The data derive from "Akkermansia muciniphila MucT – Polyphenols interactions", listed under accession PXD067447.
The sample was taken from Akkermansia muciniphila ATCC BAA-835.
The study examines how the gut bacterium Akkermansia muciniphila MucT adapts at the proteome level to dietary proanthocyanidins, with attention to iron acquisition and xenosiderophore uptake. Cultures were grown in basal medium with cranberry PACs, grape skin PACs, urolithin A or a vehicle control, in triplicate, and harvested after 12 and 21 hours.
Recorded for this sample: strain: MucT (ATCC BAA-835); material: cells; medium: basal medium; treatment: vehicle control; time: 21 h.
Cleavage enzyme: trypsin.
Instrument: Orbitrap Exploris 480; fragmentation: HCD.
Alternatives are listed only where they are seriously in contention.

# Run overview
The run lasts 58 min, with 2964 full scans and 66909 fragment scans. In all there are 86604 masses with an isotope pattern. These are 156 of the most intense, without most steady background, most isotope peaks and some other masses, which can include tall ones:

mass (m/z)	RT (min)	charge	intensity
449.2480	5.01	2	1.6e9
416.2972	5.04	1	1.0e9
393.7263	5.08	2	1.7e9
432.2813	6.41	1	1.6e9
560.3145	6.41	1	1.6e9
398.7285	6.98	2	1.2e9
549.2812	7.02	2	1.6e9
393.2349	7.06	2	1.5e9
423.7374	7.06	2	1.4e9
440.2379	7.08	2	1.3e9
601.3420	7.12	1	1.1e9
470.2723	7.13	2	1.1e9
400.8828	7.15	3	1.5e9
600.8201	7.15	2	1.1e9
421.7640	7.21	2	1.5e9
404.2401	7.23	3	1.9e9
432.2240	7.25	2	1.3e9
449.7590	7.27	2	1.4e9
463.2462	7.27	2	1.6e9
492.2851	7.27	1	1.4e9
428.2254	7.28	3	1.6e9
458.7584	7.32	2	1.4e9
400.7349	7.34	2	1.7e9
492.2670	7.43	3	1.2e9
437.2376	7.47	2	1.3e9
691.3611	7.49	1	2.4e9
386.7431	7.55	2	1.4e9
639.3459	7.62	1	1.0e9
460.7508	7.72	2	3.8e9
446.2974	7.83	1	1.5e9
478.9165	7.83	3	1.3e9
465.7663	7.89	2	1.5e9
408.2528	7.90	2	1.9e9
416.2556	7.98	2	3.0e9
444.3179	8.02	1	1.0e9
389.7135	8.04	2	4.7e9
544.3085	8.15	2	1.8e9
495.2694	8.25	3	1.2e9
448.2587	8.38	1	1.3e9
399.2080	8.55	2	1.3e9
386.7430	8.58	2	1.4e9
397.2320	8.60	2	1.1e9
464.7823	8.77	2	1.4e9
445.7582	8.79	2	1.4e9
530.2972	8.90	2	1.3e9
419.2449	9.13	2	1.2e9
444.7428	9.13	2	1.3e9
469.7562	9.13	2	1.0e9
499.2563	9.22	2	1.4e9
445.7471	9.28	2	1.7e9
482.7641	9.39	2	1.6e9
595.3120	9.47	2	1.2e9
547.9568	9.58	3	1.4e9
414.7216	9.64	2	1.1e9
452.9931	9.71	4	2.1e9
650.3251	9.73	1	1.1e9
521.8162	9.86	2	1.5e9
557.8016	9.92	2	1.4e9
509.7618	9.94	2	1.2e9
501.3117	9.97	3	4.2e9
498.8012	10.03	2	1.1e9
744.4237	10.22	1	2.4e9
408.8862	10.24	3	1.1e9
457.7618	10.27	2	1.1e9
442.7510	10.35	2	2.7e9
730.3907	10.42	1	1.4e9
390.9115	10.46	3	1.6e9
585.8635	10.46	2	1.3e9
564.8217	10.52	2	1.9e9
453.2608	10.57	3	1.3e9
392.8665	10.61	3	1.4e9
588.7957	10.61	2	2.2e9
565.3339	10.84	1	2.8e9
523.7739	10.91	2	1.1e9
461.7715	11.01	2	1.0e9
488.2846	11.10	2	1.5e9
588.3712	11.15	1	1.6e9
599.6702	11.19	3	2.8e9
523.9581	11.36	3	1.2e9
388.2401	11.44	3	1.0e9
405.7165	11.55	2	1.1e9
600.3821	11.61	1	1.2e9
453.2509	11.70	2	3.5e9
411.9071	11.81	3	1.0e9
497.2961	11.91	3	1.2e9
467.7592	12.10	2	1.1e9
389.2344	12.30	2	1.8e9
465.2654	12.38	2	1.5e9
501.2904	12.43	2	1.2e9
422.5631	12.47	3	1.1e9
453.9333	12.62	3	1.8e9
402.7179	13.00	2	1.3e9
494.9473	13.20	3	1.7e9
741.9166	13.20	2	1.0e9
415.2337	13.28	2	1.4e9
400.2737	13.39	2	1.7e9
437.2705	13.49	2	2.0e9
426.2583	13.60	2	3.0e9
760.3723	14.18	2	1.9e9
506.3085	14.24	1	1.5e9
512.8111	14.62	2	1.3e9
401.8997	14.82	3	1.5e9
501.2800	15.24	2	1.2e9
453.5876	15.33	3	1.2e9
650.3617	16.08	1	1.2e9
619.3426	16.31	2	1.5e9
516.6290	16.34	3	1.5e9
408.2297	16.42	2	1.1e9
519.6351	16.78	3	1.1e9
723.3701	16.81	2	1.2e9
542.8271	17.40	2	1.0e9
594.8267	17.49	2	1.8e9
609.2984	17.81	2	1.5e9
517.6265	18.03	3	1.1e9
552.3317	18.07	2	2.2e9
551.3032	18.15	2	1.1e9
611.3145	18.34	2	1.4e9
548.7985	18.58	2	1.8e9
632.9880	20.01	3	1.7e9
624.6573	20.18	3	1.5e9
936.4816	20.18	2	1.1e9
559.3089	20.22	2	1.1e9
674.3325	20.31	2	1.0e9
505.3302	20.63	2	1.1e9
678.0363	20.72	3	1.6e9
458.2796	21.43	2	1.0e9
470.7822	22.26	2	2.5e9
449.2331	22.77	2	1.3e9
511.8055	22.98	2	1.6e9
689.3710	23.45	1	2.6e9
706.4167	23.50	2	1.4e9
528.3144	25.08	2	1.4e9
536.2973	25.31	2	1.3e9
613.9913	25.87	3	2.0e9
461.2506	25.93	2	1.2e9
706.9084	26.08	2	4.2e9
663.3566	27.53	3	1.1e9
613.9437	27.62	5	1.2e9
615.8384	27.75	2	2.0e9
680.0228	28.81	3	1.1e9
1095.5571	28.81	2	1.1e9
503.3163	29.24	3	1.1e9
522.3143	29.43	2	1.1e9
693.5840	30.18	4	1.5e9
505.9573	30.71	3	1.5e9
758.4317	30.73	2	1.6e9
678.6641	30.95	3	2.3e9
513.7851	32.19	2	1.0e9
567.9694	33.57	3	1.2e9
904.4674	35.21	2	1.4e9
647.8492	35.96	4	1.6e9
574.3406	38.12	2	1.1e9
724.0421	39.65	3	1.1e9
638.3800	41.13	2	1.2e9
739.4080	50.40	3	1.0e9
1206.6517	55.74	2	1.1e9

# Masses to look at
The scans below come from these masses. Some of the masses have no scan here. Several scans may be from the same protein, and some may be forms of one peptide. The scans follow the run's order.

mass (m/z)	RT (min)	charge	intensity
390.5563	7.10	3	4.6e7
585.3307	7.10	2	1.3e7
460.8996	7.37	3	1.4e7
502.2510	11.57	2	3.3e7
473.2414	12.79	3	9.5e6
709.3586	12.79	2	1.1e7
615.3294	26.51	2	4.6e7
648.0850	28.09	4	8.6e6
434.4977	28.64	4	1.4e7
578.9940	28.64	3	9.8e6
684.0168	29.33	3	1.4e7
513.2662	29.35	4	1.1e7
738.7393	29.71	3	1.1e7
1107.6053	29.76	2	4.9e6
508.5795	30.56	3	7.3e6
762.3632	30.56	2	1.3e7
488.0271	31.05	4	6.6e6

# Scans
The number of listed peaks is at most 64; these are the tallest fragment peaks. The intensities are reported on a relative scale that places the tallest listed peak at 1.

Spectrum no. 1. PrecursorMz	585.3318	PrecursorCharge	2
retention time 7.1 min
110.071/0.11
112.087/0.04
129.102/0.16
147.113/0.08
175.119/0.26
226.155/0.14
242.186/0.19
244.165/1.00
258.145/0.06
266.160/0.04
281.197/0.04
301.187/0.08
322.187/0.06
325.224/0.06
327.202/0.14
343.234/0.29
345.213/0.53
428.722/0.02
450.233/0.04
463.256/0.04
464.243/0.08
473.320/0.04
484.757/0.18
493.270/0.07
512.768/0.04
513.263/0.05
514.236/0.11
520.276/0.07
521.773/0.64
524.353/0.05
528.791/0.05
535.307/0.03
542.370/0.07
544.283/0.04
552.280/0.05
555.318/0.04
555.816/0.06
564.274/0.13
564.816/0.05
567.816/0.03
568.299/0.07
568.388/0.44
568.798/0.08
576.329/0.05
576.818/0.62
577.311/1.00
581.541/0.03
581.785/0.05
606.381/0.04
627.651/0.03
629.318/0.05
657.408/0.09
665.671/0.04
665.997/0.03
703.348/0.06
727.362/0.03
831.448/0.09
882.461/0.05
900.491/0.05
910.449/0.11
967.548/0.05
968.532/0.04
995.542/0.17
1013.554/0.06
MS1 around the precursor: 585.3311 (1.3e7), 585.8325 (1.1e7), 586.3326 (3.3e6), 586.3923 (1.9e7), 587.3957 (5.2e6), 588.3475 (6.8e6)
Potential peptides:
#1 LAHKRPYER: high, 99%
Peak identities: H immonium 110.071 | R-NH3 immonium 112.087 | y_1 175.119 | b_3 322.187 | y_7-NH3^2+ 484.757 | y_7^2+ 493.270 | y_8-NH3^2+ 520.276 | y_8^2+ 528.791 | y_4 564.274 | precursor-H2O^2+ 576.329 | precursor-NH3^2+ 576.818 | b_5 606.381 | y_5-NH3 703.348 | y_6-NH3 831.448 | a_8 967.548 | b_8 995.542

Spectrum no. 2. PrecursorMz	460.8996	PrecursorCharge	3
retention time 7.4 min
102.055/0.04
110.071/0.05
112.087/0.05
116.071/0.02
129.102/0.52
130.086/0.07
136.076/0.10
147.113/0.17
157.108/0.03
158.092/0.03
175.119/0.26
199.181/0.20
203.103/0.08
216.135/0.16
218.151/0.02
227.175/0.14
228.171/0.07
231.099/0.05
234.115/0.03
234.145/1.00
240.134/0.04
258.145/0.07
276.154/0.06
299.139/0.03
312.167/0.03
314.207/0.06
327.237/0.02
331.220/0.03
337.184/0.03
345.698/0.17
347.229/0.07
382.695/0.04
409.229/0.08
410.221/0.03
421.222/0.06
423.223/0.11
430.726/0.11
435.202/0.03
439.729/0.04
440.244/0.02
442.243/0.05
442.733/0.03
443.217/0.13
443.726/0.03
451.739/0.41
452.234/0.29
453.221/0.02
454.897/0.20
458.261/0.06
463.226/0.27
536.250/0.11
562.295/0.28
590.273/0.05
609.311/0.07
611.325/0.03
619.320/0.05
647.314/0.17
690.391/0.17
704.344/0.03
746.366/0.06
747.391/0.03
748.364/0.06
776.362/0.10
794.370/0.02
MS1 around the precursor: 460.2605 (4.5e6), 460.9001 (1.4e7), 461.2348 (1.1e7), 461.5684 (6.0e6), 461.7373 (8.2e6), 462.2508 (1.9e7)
Potential peptides:
#1 YYRKPHTMER: fairly high, 90%
Peak identities: E immonium 102.055 | H immonium 110.071 | R-NH3 immonium 112.087 | Y immonium 136.076 | y_1-H2O 157.108 | y_1-NH3 158.092 | y_1 175.119 | a_2 299.139 | b_6^2+ 423.223 | y_3 435.202 | precursor-H2O^3+ 454.897 | y_4 536.250 | y_9^2+ 609.311 | b_4 611.325

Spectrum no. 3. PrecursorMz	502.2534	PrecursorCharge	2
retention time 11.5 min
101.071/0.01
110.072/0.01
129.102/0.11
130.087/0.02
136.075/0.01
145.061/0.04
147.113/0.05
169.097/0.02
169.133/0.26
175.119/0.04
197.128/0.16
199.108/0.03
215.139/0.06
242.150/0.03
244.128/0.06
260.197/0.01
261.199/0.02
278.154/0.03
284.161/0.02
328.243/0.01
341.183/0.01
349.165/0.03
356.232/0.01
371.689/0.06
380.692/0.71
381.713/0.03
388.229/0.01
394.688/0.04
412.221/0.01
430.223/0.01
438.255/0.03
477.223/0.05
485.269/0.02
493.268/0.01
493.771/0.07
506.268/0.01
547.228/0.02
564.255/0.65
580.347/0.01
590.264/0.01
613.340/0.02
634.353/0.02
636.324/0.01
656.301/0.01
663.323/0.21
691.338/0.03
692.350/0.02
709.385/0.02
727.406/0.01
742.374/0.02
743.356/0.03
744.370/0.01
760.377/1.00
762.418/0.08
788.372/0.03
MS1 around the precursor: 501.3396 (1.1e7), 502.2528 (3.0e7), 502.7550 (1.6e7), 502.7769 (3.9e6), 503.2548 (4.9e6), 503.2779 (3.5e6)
Potential peptides:
#1 SGVPVSQACR: high, 99%
Peak identities: Q immonium 101.071 | b_2 145.061 | VP-CO internal 169.133 | y_1 175.119 | VP internal 197.128 | b_3 244.128 | PVS internal 284.161 | b_4 341.183 | y_3 349.165 | y_7-H2O^2+ 371.689 | y_7^2+ 380.692 | PVSQ internal 412.221 | y_8^2+ 430.223 | y_4 477.223 | y_5-NH3 547.228 | y_5 564.255 | y_6 663.323 | y_7-NH3 743.356 | y_7 760.377

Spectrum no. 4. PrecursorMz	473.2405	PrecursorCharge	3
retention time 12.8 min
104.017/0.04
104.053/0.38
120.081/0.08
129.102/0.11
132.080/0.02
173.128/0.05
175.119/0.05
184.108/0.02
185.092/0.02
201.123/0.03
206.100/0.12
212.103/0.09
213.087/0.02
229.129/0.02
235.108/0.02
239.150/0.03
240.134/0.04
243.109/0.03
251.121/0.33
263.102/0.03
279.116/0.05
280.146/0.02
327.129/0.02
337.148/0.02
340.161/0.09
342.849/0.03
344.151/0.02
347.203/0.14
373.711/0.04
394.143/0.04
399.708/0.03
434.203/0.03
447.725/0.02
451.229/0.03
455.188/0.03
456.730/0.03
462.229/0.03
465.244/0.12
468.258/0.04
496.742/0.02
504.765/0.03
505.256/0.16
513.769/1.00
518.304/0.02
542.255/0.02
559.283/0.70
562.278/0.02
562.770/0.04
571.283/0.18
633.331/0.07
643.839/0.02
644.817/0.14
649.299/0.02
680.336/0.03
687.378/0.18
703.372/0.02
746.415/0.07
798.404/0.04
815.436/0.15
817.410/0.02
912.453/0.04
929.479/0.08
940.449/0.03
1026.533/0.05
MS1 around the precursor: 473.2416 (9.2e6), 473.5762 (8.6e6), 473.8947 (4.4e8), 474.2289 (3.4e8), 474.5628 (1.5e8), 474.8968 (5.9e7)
Potential peptides:
#1 MNNIKNEAEGGLK: fairly high, 90%
Peak identities: M immonium 104.053 | y_1-H2O 129.102 | b_10-H2O^2+ 542.255 | y_12^2+ 643.839 | y_7 703.372 | y_8 817.410
Likely co-fragmented peptide: MFDPNQKPDTAR, charge 3, m/z 473.89; its peaks: y_1 175.119 | b_2 279.116 | y_3 347.203 | b_3 394.143 | y_4 462.229 | y_5 559.283 | y_6 687.378 | y_7 815.436 | y_8 929.479 | y_9 1026.533

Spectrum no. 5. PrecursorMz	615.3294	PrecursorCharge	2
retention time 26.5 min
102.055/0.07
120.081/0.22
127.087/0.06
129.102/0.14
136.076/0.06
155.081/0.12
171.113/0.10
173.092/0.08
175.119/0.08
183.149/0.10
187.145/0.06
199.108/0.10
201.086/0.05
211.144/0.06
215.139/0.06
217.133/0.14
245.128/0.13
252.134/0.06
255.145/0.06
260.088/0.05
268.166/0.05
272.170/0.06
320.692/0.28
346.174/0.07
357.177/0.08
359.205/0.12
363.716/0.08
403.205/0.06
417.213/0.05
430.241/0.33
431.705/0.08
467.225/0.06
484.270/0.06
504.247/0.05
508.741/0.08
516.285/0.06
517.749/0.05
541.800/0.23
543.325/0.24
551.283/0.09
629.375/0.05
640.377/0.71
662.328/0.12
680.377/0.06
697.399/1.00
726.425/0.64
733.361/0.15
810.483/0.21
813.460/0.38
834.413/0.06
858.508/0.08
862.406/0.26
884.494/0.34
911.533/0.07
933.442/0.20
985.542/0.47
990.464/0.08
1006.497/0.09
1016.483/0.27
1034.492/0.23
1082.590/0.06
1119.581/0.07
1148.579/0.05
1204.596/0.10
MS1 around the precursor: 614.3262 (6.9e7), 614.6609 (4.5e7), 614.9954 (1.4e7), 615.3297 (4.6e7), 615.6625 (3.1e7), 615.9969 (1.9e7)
Potential peptides:
#1 FPTASPLLNNR: fairly high, 90%
Peak identities: F immonium 120.081 | y_1 175.119 | a_2 217.133 | b_2 245.128 | b_3 346.174 | PTAS internal 357.177 | y_6^2+ 363.716 | y_3 403.205 | b_4 417.213 | y_9-H2O^2+ 484.270 | b_5 504.247 | y_4 516.285 | y_10^2+ 541.800 | y_5 629.375 | y_6 726.425 | y_7 813.460 | y_8 884.494 | y_9 985.542 | y_10 1082.590

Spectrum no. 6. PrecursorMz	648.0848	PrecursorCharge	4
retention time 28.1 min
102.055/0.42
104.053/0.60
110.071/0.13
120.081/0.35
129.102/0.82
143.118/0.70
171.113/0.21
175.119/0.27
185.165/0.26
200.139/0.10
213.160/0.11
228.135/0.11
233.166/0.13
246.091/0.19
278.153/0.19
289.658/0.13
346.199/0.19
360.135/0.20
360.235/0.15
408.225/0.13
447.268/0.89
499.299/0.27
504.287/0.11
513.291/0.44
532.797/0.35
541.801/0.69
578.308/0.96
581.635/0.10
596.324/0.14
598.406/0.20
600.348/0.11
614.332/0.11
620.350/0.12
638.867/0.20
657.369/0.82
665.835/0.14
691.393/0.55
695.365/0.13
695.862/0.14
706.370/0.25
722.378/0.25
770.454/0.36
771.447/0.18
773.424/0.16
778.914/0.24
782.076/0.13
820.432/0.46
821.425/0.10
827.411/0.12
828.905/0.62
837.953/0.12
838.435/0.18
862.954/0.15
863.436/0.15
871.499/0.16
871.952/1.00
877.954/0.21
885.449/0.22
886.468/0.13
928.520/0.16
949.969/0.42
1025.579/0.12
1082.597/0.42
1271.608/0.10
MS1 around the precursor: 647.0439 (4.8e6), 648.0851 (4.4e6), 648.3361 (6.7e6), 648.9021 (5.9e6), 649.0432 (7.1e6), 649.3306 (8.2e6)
Potential peptides:
#1 MNNIKNEAEGGLKAADIELMSGKR: high, 99%
Peak identities: E immonium 102.055 | M immonium 104.053 | y_1 175.119 | GGL internal 228.135 | b_2 246.091 | y_5^2+ 289.658 | y_6^2+ 346.199 | b_3 360.135 | y_3 360.235 | y_4 447.268 | y_5 578.308 | y_6 691.393 | y_20^3+ 706.370 | y_15^2+ 773.424 | y_22^3+ 782.076 | y_7 820.432 | b_16^2+ 828.905 | y_16^2+ 837.953 | b_17^2+ 885.449 | b_18^2+ 949.969 | b_12 1271.608

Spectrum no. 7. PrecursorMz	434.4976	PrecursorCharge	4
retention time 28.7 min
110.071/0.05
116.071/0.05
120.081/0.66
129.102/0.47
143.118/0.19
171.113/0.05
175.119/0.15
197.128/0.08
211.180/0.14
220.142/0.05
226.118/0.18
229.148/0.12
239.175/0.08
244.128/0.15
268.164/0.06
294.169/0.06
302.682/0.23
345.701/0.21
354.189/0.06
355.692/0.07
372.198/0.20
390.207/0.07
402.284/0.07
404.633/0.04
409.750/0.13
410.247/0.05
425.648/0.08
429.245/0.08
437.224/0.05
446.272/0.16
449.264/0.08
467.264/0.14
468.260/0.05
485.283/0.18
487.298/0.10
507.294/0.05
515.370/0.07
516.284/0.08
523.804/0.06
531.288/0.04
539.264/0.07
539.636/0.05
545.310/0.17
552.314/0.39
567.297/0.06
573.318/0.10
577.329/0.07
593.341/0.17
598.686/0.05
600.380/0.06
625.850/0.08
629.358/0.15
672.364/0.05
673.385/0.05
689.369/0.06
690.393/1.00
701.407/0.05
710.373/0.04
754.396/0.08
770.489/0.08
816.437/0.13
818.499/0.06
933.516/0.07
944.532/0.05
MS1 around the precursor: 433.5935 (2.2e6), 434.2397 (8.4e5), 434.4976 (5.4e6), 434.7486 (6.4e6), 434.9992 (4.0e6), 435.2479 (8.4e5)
Potential peptides:
#1 TNRLFGLDKPFGTIR: high, 99%
Peak identities: F immonium 120.081 | GL-CO internal 143.118 | GL internal 171.113 | y_1 175.119 | DK internal 244.128 | y_6^2+ 345.701 | b_3-H2O 354.189 | b_3 372.198 | y_7^2+ 409.750 | y_4-NH3 429.245 | y_4 446.272 | y_8^2+ 467.264 | b_4-NH3 468.260 | b_4 485.283 | y_13^3+ 507.294 | PFGTI internal 516.284 | y_9^2+ 523.804 | y_14^3+ 545.310 | y_10^2+ 552.314 | y_5 593.341 | y_11^2+ 625.850 | y_12-H2O^2+ 673.385 | b_6 689.369 | y_6 690.393 | y_8 933.516

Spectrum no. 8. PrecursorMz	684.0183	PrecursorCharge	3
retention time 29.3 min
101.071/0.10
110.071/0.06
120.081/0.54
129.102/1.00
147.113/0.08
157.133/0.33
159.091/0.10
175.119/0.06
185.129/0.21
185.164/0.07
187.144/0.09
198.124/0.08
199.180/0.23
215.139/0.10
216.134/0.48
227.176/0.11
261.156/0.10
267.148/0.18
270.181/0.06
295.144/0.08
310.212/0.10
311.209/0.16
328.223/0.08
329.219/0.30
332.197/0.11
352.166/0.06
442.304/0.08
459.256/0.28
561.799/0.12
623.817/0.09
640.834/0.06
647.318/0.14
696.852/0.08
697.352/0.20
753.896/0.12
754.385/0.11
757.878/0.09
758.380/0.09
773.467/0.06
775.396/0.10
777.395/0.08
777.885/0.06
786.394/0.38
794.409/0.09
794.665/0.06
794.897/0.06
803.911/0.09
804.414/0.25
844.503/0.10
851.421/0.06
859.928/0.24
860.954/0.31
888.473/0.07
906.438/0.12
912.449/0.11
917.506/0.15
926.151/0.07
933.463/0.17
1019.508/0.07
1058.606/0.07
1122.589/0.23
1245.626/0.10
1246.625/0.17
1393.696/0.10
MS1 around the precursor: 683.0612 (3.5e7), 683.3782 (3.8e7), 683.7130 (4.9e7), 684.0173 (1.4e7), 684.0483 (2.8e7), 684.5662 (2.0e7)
Potential peptides:
#1 AIFFGFSGTPIHEENQKK: high, 99%
Peak identities: Q immonium 101.071 | H immonium 110.071 | F immonium 120.081 | y_1-H2O 129.102 | y_1 147.113 | a_2 157.133 | b_2 185.129 | b_3 332.197 | FFG internal 352.166 | y_9^2+ 561.799 | y_11^2+ 640.834 | y_13^2+ 757.878 | y_13^2+ isotope 758.380 | y_6 775.396 | y_14-H2O^2+ 777.395 | y_14-NH3^2+ 777.885 | y_14^2+ 786.394 | y_15-NH3^2+ 851.421 | y_15^2+ 859.928 | y_7 912.449 | y_16^2+ 933.463 | y_9 1122.589

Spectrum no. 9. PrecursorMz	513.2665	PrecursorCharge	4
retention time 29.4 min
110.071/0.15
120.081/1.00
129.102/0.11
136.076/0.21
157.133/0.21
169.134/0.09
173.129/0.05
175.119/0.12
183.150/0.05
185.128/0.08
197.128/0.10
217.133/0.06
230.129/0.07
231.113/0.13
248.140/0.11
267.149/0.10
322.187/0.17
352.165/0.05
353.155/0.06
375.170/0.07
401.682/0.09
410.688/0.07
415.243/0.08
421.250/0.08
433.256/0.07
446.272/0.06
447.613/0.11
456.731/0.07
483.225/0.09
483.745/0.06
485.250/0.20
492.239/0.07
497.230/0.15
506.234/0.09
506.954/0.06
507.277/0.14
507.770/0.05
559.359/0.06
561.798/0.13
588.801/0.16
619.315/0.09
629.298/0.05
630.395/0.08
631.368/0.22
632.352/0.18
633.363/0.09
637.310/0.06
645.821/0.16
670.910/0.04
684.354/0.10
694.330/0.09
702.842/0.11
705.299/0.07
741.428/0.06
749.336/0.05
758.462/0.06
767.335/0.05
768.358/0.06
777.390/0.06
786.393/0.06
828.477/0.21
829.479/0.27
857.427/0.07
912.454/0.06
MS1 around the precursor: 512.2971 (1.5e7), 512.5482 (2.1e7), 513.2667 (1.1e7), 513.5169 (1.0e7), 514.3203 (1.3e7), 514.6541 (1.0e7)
Same neutral mass as scan 8, in a different charge state and at about the same time. The peaks in common include scan 8's b_2, y_7, y_9^2+ and y_14^2+.
Potential peptides:
#1 AIFFGFSGTPIHEENQKK: fairly high, 90%
Peak identities: H immonium 110.071 | F immonium 120.081 | y_1-H2O 129.102 | a_2 157.133 | b_2 185.128 | FFG internal 352.165 | y_7^2+ 456.731 | y_9^2+ 561.798 | y_12^2+ 684.354 | y_14-H2O^2+ 777.390 | y_14^2+ 786.393 | y_7 912.454

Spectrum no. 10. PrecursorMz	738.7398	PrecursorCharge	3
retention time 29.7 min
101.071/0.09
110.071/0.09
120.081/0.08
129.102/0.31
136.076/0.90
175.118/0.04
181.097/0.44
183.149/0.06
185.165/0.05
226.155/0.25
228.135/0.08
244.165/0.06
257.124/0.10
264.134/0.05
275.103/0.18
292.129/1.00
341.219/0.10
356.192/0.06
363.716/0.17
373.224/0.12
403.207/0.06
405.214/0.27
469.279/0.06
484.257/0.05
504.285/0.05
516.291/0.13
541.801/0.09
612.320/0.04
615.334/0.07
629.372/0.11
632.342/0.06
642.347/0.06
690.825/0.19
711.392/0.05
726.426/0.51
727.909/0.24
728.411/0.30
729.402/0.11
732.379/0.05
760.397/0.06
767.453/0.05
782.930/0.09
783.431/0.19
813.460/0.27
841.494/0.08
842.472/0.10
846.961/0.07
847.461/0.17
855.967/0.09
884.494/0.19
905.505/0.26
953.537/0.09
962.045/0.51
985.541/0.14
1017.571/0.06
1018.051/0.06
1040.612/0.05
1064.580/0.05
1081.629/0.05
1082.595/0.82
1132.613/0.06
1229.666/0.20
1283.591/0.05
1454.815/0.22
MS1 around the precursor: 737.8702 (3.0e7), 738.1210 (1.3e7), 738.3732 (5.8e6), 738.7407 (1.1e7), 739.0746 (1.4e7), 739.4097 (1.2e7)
Relative to scan 5, the neutral mass is about 984.55 Da heavier. Recurring here: that scan's y_4, y_5, y_6, y_6^2+, y_7, y_8, y_10 and y_10^2+. Shifted by that mass: that scan's b_2 to 1229.666 (b_10 here).
Potential peptides:
#1 YQIVQQPKFPTASPLLNNR: high, 99%
Peak identities: Q immonium 101.071 | F immonium 120.081 | Y immonium 136.076 | y_1 175.118 | PK internal 226.155 | VQ internal 228.135 | QQ internal 257.124 | a_2 264.134 | b_2-NH3 275.103 | b_2 292.129 | QIV internal 341.219 | VQQ internal 356.192 | y_6^2+ 363.716 | PKF internal 373.224 | y_3 403.207 | b_3 405.214 | QIVQ internal 469.279 | b_4 504.285 | y_4 516.291 | y_10^2+ 541.801 | b_10^2+ 615.334 | y_5 629.372 | b_5 632.342 | y_6 726.426 | y_13^2+ 727.909 | y_13^2+ isotope 728.411 | b_6 760.397 | y_14-H2O^2+ 782.930 | y_14-NH3^2+ 783.431 | y_7 813.460 | y_15-H2O^2+ 846.961 | y_15-NH3^2+ 847.461 | y_15^2+ 855.967 | y_8 884.494 | y_16^2+ 905.505 | y_17-NH3^2+ 953.537 | y_17^2+ 962.045 | b_8 985.541 | y_10-H2O 1064.580 | y_10 1082.595 | b_9 1132.613 | b_10 1229.666 | y_13 1454.815

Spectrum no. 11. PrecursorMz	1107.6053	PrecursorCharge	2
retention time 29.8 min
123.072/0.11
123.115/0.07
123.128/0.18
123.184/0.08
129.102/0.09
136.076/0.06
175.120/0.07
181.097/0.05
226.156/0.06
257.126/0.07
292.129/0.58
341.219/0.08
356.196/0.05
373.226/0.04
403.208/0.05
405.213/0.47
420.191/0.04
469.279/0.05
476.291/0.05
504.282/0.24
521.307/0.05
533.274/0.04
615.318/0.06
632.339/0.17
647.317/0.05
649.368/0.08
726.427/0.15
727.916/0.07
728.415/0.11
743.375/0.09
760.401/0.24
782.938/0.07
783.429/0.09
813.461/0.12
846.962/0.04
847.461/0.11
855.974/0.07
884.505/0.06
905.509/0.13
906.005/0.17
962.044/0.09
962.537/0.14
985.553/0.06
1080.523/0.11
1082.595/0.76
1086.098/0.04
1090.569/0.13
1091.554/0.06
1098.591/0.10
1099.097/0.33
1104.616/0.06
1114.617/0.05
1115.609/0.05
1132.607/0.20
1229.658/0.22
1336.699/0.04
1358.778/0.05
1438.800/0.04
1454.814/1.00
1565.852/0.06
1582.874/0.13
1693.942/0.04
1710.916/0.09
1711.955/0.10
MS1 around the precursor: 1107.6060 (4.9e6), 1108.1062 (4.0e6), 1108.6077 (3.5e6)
Same neutral mass as scan 10, in a different charge state and at about the same time. Recurring here: scan 10's y_7, y_8, y_10, y_13, y_13^2+, y_15^2+, y_16^2+ and y_17^2+.
Potential peptides:
#1 YQIVQQPKFPTASPLLNNR: high, 99%
Peak identities: Y immonium 136.076 | y_1 175.120 | PK internal 226.156 | QQ internal 257.126 | b_2 292.129 | QIV internal 341.219 | VQQ internal 356.196 | PKF internal 373.226 | y_3 403.208 | b_3 405.213 | QIVQ internal 469.279 | a_4 476.291 | b_4 504.282 | b_5-NH3 615.318 | b_5 632.339 | y_6 726.427 | y_13^2+ 727.916 | y_13^2+ isotope 728.415 | b_6-NH3 743.375 | b_6 760.401 | y_14-H2O^2+ 782.938 | y_14-NH3^2+ 783.429 | y_7 813.461 | y_15-H2O^2+ 846.962 | y_15-NH3^2+ 847.461 | y_15^2+ 855.974 | y_8 884.505 | y_16^2+ 905.509 | y_16^2+ isotope 906.005 | y_17^2+ 962.044 | y_17^2+ isotope 962.537 | b_8 985.553 | y_10 1082.595 | precursor-H2O^2+ 1098.591 | precursor-NH3^2+ 1099.097 | a_9 1104.616 | b_9-H2O 1114.617 | b_9-NH3 1115.609 | b_9 1132.607 | b_10 1229.658 | y_13 1454.814 | y_14-NH3 1565.852 | y_14 1582.874 | y_15 1710.916

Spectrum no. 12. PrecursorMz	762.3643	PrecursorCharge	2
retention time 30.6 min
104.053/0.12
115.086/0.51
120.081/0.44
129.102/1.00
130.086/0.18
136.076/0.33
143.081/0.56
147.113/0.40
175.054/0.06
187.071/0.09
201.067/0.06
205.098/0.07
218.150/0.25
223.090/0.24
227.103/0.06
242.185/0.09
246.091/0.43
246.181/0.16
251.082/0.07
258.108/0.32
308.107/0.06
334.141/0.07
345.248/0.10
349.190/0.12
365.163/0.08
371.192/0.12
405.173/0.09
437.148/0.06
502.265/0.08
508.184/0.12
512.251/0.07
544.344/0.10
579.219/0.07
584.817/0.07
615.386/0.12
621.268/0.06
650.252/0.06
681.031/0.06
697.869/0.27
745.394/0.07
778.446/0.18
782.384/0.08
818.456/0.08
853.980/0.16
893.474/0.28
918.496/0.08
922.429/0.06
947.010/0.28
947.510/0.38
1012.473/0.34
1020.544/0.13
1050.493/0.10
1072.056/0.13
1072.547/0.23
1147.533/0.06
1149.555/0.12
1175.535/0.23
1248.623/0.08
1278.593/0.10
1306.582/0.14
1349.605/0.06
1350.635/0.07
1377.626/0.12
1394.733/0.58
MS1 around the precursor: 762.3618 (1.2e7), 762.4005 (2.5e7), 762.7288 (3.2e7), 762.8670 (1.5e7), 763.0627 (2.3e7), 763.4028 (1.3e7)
Potential peptides:
#1 TFRDYVTEYMAK: fairly high, 90%
Peak identities: M immonium 104.053 | F immonium 120.081 | y_1-H2O 129.102 | y_1-NH3 130.086 | Y immonium 136.076 | y_1 147.113 | y_2 218.150 | y_3 349.190 | y_4 512.251 | b_6 782.384 | b_8 1012.473 | a_9 1147.533 | b_9 1175.535 | b_10 1306.582
Likely co-fragmented peptide: AACFGEALKPEFKDYAAQVVK, charge 3, m/z 762.39; its peaks: b_2 143.081 | b_3 246.091 | y_2 246.181 | y_3 345.248 | y_5 544.344 | b_6 579.219 | y_6 615.386 | y_7 778.446 | y_8 893.474 | y_12 1394.733

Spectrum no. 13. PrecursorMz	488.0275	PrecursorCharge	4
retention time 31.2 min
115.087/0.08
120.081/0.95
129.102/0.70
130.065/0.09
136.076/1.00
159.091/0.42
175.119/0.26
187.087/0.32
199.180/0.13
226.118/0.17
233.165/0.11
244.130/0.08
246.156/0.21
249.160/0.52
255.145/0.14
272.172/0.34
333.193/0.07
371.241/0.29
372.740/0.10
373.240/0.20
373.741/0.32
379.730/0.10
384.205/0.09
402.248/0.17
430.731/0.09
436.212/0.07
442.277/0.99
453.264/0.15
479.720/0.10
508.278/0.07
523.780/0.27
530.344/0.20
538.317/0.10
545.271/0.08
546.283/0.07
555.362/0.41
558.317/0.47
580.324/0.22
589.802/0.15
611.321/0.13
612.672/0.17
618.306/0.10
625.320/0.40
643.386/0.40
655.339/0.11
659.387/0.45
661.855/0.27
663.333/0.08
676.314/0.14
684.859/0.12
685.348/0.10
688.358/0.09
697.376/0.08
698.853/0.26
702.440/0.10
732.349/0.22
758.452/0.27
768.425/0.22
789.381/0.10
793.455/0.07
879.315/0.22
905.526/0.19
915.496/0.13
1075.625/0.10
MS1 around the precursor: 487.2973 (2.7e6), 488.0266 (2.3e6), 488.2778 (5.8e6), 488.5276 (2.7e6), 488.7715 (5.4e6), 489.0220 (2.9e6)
Potential peptides:
#1 LYSGDKPLGLFVEKLNR: high, 99%
Peak identities: F immonium 120.081 | Y immonium 136.076 | y_1 175.119 | a_2 249.160 | y_6^2+ 379.730 | y_3 402.248 | y_7^2+ 453.264 | y_4 530.344 | y_9^2+ 538.317 | y_15^3+ 558.317 | y_16^3+ 612.672 | y_11^2+ 643.386 | y_5 659.387 | y_6 758.452 | y_14^2+ 793.455 | y_7 905.526 | y_9 1075.625

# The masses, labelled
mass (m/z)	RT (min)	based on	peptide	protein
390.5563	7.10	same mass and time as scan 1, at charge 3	LAHKRPYER	Type I restriction enzyme endonuclease subunit (B2UNL0)
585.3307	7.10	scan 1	LAHKRPYER	Type I restriction enzyme endonuclease subunit (B2UNL0)
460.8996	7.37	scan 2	YYRKPHTMER	Type I restriction enzyme endonuclease subunit (B2UNL0)
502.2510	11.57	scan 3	SGVPVSQACR	Type I restriction enzyme endonuclease subunit (B2UNL0)
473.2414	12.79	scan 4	MNNIKNEAEGGLK	Type I restriction enzyme endonuclease subunit (B2UNL0)
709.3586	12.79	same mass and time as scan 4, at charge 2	MNNIKNEAEGGLK	Type I restriction enzyme endonuclease subunit (B2UNL0)
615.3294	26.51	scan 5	FPTASPLLNNR	Type I restriction enzyme endonuclease subunit (B2UNL0)
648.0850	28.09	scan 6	MNNIKNEAEGGLKAADIELMSGKR	Type I restriction enzyme endonuclease subunit (B2UNL0)
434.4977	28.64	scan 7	TNRLFGLDKPFGTIR	Type I restriction enzyme endonuclease subunit (B2UNL0)
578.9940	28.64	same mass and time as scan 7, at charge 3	TNRLFGLDKPFGTIR	Type I restriction enzyme endonuclease subunit (B2UNL0)
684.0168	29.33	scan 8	AIFFGFSGTPIHEENQKK	Type I restriction enzyme endonuclease subunit (B2UNL0)
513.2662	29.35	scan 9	AIFFGFSGTPIHEENQKK	Type I restriction enzyme endonuclease subunit (B2UNL0)
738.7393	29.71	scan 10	YQIVQQPKFPTASPLLNNR	Type I restriction enzyme endonuclease subunit (B2UNL0)
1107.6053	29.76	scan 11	YQIVQQPKFPTASPLLNNR	Type I restriction enzyme endonuclease subunit (B2UNL0)
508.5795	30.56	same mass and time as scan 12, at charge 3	TFRDYVTEYMAK	Type I restriction enzyme endonuclease subunit (B2UNL0)
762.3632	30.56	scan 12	TFRDYVTEYMAK	Type I restriction enzyme endonuclease subunit (B2UNL0)
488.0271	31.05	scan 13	LYSGDKPLGLFVEKLNR	Type I restriction enzyme endonuclease subunit (B2UNL0)

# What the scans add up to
- Scans 1, 2, 3, 4, 5, 6, 7, 8, 9, 10, 11, 12 and 13: 11 peptides of Type I restriction enzyme endonuclease subunit (Amuc_1913, B2UNL0). These scans cover residues 122-140, 161-170, 378-401, 428-445, 651-659, 707-731, 739-755 and 940-951 of its 1039 residues.